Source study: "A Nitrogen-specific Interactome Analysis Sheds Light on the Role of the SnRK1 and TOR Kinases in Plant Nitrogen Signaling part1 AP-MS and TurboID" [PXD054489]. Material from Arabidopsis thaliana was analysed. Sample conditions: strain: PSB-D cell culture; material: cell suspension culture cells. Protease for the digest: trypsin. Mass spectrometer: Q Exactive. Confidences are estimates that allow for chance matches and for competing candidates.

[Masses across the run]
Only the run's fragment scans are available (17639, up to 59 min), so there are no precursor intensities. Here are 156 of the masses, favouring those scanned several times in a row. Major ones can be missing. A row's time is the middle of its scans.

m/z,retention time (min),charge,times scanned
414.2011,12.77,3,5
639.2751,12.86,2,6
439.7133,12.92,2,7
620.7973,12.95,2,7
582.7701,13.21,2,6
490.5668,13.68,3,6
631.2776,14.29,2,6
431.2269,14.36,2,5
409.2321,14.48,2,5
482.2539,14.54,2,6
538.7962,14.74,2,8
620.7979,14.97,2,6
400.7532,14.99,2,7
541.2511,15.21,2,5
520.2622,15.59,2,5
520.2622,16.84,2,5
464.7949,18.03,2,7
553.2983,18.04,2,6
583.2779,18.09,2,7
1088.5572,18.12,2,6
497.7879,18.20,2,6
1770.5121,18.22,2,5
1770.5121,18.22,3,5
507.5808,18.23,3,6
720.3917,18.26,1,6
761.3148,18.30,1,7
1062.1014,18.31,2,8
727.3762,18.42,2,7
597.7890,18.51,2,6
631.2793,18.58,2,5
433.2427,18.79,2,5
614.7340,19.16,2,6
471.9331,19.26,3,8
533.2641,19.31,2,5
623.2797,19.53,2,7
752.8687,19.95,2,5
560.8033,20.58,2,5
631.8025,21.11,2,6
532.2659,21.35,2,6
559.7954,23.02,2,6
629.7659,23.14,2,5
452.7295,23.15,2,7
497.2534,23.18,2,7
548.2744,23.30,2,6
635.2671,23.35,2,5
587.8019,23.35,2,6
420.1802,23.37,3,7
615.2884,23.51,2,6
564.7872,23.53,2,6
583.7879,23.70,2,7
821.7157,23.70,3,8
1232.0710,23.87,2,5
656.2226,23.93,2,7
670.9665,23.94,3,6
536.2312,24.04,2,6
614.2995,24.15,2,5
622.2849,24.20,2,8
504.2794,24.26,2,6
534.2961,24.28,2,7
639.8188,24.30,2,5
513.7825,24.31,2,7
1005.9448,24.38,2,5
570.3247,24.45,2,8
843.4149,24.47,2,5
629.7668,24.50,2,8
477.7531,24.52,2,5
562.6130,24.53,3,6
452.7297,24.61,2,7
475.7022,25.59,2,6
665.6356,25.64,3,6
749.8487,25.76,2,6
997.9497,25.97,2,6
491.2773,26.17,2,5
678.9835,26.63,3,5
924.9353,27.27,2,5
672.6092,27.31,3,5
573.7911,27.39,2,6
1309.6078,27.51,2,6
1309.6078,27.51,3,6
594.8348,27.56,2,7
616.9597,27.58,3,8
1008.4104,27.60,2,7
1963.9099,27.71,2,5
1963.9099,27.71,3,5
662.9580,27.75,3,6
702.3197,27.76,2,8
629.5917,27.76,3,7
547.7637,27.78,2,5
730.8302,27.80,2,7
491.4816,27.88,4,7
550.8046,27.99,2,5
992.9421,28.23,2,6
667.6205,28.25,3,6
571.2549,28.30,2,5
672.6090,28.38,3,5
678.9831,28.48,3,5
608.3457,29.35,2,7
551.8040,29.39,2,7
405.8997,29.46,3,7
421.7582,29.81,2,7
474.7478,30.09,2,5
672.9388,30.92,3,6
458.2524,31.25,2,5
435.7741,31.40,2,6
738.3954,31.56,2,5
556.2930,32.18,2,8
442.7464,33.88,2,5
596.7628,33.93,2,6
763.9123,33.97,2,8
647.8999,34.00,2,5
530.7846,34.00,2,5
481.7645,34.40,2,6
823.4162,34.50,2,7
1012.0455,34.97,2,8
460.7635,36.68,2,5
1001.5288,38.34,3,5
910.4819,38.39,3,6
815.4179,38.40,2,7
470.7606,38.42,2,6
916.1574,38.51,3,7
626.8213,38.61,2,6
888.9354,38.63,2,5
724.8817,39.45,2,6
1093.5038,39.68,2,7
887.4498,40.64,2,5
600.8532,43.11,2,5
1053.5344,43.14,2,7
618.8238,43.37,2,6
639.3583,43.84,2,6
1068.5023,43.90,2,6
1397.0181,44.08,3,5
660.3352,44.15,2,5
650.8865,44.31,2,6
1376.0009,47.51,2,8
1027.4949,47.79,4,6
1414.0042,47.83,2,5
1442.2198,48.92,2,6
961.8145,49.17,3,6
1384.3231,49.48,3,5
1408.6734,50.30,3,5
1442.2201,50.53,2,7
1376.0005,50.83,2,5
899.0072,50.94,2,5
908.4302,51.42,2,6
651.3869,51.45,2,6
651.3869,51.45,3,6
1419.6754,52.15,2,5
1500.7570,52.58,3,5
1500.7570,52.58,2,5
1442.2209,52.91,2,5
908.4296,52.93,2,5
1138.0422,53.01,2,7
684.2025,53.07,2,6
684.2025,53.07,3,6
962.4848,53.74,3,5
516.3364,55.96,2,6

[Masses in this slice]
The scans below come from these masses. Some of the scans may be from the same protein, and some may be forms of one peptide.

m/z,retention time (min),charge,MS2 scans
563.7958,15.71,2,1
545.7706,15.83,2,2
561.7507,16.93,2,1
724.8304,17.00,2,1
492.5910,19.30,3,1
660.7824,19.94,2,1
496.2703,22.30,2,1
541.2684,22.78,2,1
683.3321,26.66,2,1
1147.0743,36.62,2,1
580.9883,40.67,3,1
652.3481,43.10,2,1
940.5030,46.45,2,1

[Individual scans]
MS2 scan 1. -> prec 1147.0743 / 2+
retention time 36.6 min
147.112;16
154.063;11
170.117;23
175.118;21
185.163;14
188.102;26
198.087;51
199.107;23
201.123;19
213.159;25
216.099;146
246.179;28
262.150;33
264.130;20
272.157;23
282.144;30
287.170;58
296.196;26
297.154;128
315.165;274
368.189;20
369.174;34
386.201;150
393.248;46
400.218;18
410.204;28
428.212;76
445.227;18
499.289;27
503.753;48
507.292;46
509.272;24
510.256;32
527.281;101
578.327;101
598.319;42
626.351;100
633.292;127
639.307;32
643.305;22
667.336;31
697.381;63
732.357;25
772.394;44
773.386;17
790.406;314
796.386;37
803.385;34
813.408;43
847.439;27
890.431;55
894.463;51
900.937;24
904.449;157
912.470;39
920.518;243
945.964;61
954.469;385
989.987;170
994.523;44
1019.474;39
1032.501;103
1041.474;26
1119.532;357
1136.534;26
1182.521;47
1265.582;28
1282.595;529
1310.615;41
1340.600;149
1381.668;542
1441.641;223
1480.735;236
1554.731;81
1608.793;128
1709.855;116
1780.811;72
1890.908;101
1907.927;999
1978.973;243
Potential peptides:
1. NTVAPTTQVVYSQNPDANFVK (99%)
Protein: Glycosyl hydrolase family protein (BGLC1, A0A1P8BG25)
Peak labels:
147.112: y(1)
188.102: a(2)
198.087: b(2)-H2O
199.107: int. PT
201.123: int. TV
216.099: b(2)
246.179: y(2)
272.157: int. TVA
287.170: a(3)
297.154: b(3)-H2O
315.165: b(3)
368.189: b(4)-H2O
369.174: b(4)-NH3
386.201: b(4)
393.248: y(3)
428.212: int. PTTQ
507.292: y(4)
527.281: int. PTTQV
578.327: y(5)
626.351: int. PTTQVV
633.292: y(11)-NH3 2+
667.336: b(7)-H2O
732.357: y(13)-NH3 2+
772.394: y(7)-H2O
773.386: y(7)-NH3
790.406: y(7)
796.386: b(8)-NH3
813.408: b(8)
894.463: b(9)-H2O
904.449: y(8)
912.470: b(9)
945.964: y(17)-NH3 2+
954.469: y(17) 2+
989.987: y(18) 2+
994.523: b(10)-NH3
1032.501: y(9)
1119.532: y(10)
1265.582: y(11)-NH3
1282.595: y(11)
1381.668: y(12)
1480.735: y(13)
1608.793: y(14)
1709.855: y(15)
1890.908: y(17)-NH3
1907.927: y(17)
1978.973: y(18)

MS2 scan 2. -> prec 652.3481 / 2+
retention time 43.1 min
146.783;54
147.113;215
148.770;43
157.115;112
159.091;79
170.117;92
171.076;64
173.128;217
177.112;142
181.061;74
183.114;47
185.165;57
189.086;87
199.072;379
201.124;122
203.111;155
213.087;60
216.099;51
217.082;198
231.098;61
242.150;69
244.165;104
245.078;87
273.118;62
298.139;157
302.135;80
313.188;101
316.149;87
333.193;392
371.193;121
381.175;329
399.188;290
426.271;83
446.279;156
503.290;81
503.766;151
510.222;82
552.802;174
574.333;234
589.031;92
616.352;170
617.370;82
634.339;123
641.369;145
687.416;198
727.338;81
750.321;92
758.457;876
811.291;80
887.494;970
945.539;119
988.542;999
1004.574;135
Potential peptides:
1. ESVTEALQLWK (99%)
Protein: Microtubule-associated protein TORTIFOLIA1 (TOR1, Q9T041)
Peak labels:
147.113: y(1)
159.091: immonium W
173.128: int. VT-CO
183.114: int. VT-H2O
189.086: a(2)
199.072: b(2)-H2O
201.124: int. VT
213.087: int. TE-H2O
217.082: b(2)
231.098: int. TE
242.150: int. LQ
298.139: b(3)-H2O
302.135: int. TEA
313.188: int. ALQ
316.149: b(3)
333.193: y(2)
399.188: b(4)-H2O
426.271: int. ALQL
446.279: y(3)
574.333: y(4)
687.416: y(5)
758.457: y(6)
887.494: y(7)
988.542: y(8)

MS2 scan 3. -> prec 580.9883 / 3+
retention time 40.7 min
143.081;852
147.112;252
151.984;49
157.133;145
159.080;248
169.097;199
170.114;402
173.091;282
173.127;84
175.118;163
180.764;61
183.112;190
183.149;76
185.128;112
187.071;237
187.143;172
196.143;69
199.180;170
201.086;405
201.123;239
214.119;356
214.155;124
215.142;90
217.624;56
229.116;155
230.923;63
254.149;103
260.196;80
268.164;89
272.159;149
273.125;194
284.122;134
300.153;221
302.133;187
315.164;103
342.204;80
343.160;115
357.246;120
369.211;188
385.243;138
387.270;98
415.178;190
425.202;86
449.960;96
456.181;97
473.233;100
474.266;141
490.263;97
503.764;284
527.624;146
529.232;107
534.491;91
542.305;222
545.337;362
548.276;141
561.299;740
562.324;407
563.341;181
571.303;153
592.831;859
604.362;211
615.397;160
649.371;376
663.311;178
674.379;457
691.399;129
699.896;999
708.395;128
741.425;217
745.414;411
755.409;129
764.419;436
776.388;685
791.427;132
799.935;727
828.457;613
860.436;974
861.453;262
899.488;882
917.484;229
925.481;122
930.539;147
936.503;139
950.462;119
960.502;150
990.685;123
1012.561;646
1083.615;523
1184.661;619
Potential peptides:
1. AAAETLTALASHSSGLIK (99%)
Protein: Microtubule-associated protein TORTIFOLIA1 (TOR1, Q9T041)
Peak labels:
143.081: b(2)
147.112: y(1)
157.133: int. AL-CO
173.091: int. TA
185.128: int. AL
187.143: y(3) 2+
201.086: int. AE
214.119: b(3)
254.149: int. LAS-H2O
260.196: y(2)
272.159: int. LAS
284.122: int. AET-H2O
302.133: int. AET
315.164: a(4)
343.160: b(4)
542.305: y(11) 2+
592.831: y(12) 2+
604.362: y(6)
649.371: y(13) 2+
699.896: y(14) 2+
741.425: y(7)
755.409: y(15)-H2O 2+
764.419: y(15) 2+
791.427: y(16)-NH3 2+
799.935: y(16) 2+
828.457: y(8)
899.488: y(9)
1012.561: y(10)
1083.615: y(11)
1184.661: y(12)

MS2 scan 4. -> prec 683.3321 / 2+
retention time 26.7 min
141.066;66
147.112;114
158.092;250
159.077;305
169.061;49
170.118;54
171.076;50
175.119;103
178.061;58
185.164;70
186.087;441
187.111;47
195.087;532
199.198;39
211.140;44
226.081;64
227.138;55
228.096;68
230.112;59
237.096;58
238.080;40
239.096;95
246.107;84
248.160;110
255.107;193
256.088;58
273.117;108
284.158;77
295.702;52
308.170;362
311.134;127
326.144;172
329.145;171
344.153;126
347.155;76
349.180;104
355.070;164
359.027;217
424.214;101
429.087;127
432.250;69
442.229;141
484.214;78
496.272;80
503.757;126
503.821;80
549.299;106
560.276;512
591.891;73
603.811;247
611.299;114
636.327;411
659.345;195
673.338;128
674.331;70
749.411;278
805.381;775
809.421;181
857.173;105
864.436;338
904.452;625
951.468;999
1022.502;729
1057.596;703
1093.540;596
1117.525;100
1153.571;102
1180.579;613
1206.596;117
Potential peptides:
1. NASAASDISSISSR (99%)
Protein: hypothetical protein (AT9943_LOCUS22015, A0A7G2FFM4)
Peak labels:
141.066: int. AS-H2O
158.092: a(2)
159.077: int. AS
169.061: b(2)-NH3
175.119: y(1)
186.087: b(2)
230.112: int. ASA
255.107: b(3)-H2O
256.088: b(3)-NH3
273.117: b(3)
326.144: b(4)-H2O
344.153: b(4)
349.180: y(3)
484.214: b(6)-H2O
549.299: y(5)
636.327: y(6)
749.411: y(7)
864.436: y(8)
951.468: y(9)
1022.502: y(10)
1093.540: y(11)
1180.579: y(12)

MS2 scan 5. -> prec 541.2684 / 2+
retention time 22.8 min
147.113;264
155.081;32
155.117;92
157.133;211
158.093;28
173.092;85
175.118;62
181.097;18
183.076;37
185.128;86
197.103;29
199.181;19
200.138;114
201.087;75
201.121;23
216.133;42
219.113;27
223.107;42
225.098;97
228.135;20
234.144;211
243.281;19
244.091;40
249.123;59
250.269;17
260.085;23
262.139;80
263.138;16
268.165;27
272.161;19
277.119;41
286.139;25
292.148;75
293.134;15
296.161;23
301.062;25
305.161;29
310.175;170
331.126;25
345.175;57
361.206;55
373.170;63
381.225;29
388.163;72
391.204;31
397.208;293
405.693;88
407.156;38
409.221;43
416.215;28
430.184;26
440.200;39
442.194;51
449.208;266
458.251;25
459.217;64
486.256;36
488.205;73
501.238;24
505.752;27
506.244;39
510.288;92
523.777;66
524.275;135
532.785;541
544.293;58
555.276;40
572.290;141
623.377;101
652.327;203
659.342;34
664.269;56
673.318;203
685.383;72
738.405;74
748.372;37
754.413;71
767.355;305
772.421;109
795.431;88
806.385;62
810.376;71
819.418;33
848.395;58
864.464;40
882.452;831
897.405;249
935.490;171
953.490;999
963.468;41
Potential peptides:
1. ALSHYFESK (99%)
Protein: hypothetical protein (AT9943_LOCUS22015, A0A7G2FFM4)
Peak labels:
147.113: y(1)
157.133: a(2)
185.128: b(2)
216.133: y(2)-H2O
234.144: y(2)
272.161: b(3)
345.175: y(3)-H2O
381.225: a(4)
388.163: int. SHY
391.204: b(4)-H2O
405.693: y(6) 2+
409.221: b(4)
440.200: y(7)-H2O 2+
449.208: y(7) 2+
459.217: b(8)-H2O 2+
505.752: y(8) 2+
572.290: b(5)
673.318: y(5)
810.376: y(6)
848.395: b(7)
897.405: y(7)
Likely co-fragmented peptide: KASGDILSYK (2+, m/z 541.30): b(2) 200.138, y(2) 310.175, y(3) 397.208, y(5) 623.377, b(7) 685.383, y(6) 738.405, b(8) 772.421, y(8) 882.452, y(9) 953.490

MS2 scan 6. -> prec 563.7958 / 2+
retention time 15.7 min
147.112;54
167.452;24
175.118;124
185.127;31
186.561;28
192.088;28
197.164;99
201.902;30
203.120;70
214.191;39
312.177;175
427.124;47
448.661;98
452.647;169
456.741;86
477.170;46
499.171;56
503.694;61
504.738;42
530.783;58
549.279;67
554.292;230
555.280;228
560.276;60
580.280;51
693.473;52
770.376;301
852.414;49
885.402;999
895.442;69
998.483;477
Potential peptides:
1. KIDSELEHR (99%)
Protein: Eukaryotic translation initiation factor 4B2 (EIF4B2, Q9SAD7)
Peak labels:
175.118: y(1)
214.191: a(2)
312.177: y(2)
555.280: p-NH3 2+
770.376: y(6)
885.402: y(7)
998.483: y(8)

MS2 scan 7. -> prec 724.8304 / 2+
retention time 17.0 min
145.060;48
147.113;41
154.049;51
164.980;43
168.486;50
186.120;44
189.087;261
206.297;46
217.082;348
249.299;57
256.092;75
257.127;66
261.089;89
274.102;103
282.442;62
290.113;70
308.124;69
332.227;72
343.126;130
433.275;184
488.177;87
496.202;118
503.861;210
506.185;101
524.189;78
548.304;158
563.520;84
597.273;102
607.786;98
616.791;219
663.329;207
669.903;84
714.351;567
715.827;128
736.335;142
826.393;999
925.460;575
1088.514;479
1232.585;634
Potential peptides:
1. SEGSYVYDDTGKK (99%)
Protein: Gamma-aminobutyrate transaminase POP2, mitochondrial (POP2, Q94CE5)
Peak labels:
145.060: int. GS
147.113: y(1)
189.087: a(2)
217.082: b(2)
256.092: b(3)-H2O
274.102: b(3)
290.113: int. GSY-H2O
308.124: int. GSY
332.227: y(3)
343.126: b(4)-H2O
433.275: y(4)
496.202: a(5)
506.185: b(5)-H2O
524.189: b(5)
548.304: y(5)
607.786: y(11)-H2O 2+
616.791: y(11) 2+
663.329: y(6)
715.827: p-H2O 2+
826.393: y(7)
925.460: y(8)
1088.514: y(9)
1232.585: y(11)

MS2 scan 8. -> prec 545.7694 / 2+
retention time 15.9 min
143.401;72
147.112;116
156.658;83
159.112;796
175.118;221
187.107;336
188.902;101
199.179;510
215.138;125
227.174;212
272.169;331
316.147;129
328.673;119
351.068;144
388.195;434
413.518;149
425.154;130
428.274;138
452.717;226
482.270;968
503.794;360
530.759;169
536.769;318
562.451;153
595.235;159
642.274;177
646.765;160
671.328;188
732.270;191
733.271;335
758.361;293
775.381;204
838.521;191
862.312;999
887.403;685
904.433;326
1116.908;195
Potential peptides:
1. SVESMERPR (99%)
Protein: Eukaryotic translation initiation factor 4B2 (EIF4B2, Q9SAD7)
Peak labels:
159.112: a(2)
175.118: y(1)
187.107: b(2)
272.169: y(2)
316.147: b(3)
388.195: y(6) 2+
428.274: y(3)
452.717: y(7) 2+
536.769: p-H2O 2+
671.328: y(5)-NH3
758.361: y(6)-NH3
775.381: y(6)
887.403: y(7)-NH3
904.433: y(7)

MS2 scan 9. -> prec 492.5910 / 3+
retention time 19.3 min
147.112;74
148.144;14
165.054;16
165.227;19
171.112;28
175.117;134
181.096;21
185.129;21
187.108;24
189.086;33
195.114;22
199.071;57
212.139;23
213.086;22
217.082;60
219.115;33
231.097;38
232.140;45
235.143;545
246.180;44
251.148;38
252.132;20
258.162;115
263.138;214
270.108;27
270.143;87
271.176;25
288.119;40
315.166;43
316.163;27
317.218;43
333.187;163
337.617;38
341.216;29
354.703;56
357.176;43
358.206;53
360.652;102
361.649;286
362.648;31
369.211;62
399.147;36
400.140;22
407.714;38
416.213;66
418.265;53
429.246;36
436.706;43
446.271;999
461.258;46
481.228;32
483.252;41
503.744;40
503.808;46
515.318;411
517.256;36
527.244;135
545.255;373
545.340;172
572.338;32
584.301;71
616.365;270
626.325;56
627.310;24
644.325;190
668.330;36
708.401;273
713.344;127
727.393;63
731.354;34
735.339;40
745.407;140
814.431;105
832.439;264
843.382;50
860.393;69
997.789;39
Potential peptides:
1. KADTEVSETPTAVK (99%)
Protein: Eukaryotic translation initiation factor 4B2 (EIF4B2, Q9SAD7)
Peak labels:
147.112: y(1)
246.180: y(2)
252.132: int. PTA-H2O
258.162: y(5) 2+
270.108: int. ADT-H2O
270.143: int. PTA
288.119: int. ADT
315.166: b(3)
317.218: y(3)
357.176: b(7)-H2O 2+
369.211: int. PTAV
407.714: y(8)-H2O 2+
416.213: b(4)
418.265: y(4)
481.228: b(9) 2+
515.318: y(5)
527.244: b(5)-H2O
545.255: b(5)
616.365: y(6)
644.325: b(6)
713.344: b(7)-H2O
727.393: y(7)-H2O
731.354: b(7)
745.407: y(7)
814.431: y(8)-H2O
832.439: y(8)
860.393: b(8)

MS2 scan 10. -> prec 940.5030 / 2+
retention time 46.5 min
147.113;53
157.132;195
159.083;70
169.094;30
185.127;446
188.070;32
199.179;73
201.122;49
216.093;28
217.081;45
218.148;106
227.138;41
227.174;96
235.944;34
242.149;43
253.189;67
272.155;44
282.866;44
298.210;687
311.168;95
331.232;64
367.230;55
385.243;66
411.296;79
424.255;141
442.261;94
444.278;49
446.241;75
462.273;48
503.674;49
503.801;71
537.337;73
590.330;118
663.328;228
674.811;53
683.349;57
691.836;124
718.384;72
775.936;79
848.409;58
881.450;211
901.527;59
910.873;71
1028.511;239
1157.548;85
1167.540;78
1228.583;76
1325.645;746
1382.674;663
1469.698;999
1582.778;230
Potential peptides:
1. AILLSGPAEFYQQMLAK (99%)
Protein: hypothetical protein (AT9943_LOCUS22015, A0A7G2FFM4)
Peak labels:
147.113: y(1)
157.132: a(2)
169.094: int. PA
185.127: b(2)
199.179: int. IL-CO
201.122: y(2)-NH3
218.148: y(2)
227.174: int. IL
298.210: b(3)
331.232: y(3)
411.296: b(4)
462.273: y(4)
537.337: b(6)-H2O
590.330: y(5)
663.328: y(11) 2+
691.836: y(12) 2+
718.384: y(6)
881.450: y(7)
1028.511: y(8)
1157.548: y(9)
1228.583: y(10)
1325.645: y(11)
1382.674: y(12)
1469.698: y(13)
1582.778: y(14)

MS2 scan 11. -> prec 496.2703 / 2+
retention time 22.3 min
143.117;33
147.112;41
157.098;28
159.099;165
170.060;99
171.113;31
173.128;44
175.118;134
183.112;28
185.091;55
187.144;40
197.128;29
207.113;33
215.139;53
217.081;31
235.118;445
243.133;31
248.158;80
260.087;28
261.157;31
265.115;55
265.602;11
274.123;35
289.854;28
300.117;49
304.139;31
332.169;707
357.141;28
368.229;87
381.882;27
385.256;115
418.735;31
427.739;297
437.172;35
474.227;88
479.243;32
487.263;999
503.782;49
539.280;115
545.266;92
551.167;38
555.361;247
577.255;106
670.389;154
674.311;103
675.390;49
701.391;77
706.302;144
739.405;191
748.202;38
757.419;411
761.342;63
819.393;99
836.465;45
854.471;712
Potential peptides:
1. HPSDGIPLR (99%)
Protein: hypothetical protein (AXX17_At3g09720, A0A384KII4)
Peak labels:
143.117: int. GI-CO
157.098: int. PS-CO
171.113: int. GI
175.118: y(1)
185.091: int. PS
235.118: b(2)
260.087: int. SDG
300.117: int. PSD
304.139: b(3)-H2O
357.141: int. PSDG
368.229: y(3)-NH3
385.256: y(3)
418.735: y(8)-H2O 2+
427.739: y(8) 2+
437.172: b(4)
487.263: p-H2O 2+
555.361: y(5)
670.389: y(6)
739.405: y(7)-H2O
757.419: y(7)
836.465: y(8)-H2O
854.471: y(8)

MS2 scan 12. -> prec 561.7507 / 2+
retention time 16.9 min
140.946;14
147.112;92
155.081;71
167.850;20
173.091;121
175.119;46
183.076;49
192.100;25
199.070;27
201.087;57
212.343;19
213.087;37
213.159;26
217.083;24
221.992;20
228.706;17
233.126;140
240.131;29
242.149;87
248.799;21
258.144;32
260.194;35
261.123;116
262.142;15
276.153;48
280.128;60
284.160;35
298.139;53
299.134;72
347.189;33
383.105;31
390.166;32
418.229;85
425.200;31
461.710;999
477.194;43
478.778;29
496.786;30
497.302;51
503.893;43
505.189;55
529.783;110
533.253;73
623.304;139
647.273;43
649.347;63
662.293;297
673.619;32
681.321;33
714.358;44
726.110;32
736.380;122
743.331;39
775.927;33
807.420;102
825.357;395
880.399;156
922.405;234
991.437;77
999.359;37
Potential peptides:
1. EAPYEDAAEK (99%)
Protein: Mitochondrial Rho GTPase 1 (MIRO1, Q8RXF8)
Peak labels:
147.112: y(1)
173.091: a(2)
183.076: b(2)-H2O
201.087: b(2)
233.126: int. PY-CO
258.144: y(2)-H2O
261.123: int. PY
276.153: y(2)
280.128: b(3)-H2O
298.139: b(3)
347.189: y(3)
390.166: int. PYE
418.229: y(4)
461.710: y(8) 2+
505.189: int. PYED
533.253: y(5)
662.293: y(6)
825.357: y(7)
922.405: y(8)

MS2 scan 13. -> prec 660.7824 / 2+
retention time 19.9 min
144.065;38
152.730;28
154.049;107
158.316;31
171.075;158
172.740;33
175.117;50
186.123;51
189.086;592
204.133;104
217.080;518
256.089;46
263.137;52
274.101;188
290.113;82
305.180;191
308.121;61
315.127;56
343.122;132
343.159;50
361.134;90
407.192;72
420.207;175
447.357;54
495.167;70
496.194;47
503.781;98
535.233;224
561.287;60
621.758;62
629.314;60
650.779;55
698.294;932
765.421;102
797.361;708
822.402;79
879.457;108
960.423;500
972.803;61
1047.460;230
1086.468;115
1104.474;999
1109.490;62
Relative to scan 7, the neutral mass is about 128.10 Da lighter. Shared peaks include that scan's b(2) and b(3). Moved by the same mass: that scan's y(3) to 204.133 (y(2) here), y(4) to 305.180 (y(3) here), y(5) to 420.207 (y(4) here), y(6) to 535.233 (y(5) here), y(7) to 698.294 (y(6) here).
Potential peptides:
1. SEGSYVYDDTGK (99%)
Protein: Gamma-aminobutyrate transaminase POP2, mitochondrial (POP2, Q94CE5)
Peak labels:
186.123: y(2)-H2O
189.086: a(2)
204.133: y(2)
217.080: b(2)
256.089: b(3)-H2O
263.137: int. YV
274.101: b(3)
290.113: int. GSY-H2O
305.180: y(3)
308.121: int. GSY
343.122: b(4)-H2O
361.134: b(4)
407.192: int. GSYV
420.207: y(4)
495.167: int. YDDT
535.233: y(5)
698.294: y(6)
797.361: y(7)
960.423: y(8)
1047.460: y(9)
1086.468: y(10)-H2O
1104.474: y(10)

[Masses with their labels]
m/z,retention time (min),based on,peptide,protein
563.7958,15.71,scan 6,KIDSELEHR,EIF4B2
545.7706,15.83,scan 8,SVESMERPR,EIF4B2
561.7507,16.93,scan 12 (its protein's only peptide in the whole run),EAPYEDAAEK,MIRO1 (rests on one peptide)
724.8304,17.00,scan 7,SEGSYVYDDTGKK,POP2
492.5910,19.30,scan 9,KADTEVSETPTAVK,EIF4B2
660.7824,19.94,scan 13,SEGSYVYDDTGK,POP2
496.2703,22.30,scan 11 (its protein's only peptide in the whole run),HPSDGIPLR,hypothetical protein (A0A384KII4) (rests on one peptide)
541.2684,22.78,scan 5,ALSHYFESK,hypothetical protein (A0A7G2FFM4)
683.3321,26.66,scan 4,NASAASDISSISSR,hypothetical protein (A0A7G2FFM4)
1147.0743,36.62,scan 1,NTVAPTTQVVYSQNPDANFVK,BGLC1
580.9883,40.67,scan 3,AAAETLTALASHSSGLIK,TOR1
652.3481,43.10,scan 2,ESVTEALQLWK,TOR1
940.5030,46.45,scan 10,AILLSGPAEFYQQMLAK,hypothetical protein (A0A7G2FFM4)

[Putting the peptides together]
- Scans 2 and 3: 2 peptides of Microtubule-associated protein TORTIFOLIA1 (TOR1, Q9T041). These scans cover residues 271-288 and 311-321 of its 864 residues.
- Scans 4, 5 and 10: 3 peptides of hypothetical protein (AT9943_LOCUS22015, A0A7G2FFM4). These scans cover residues 105-130 and 215-228 of its 983 residues.
- Scans 6, 8 and 9: 3 peptides of Eukaryotic translation initiation factor 4B2 (EIF4B2, Q9SAD7). These scans cover residues 275-288, 385-393 and 499-507 of its 549 residues.
- Scans 7 and 13: 2 peptides of Gamma-aminobutyrate transaminase POP2, mitochondrial (POP2, Q94CE5). These scans cover residues 76-88 of its 504 residues.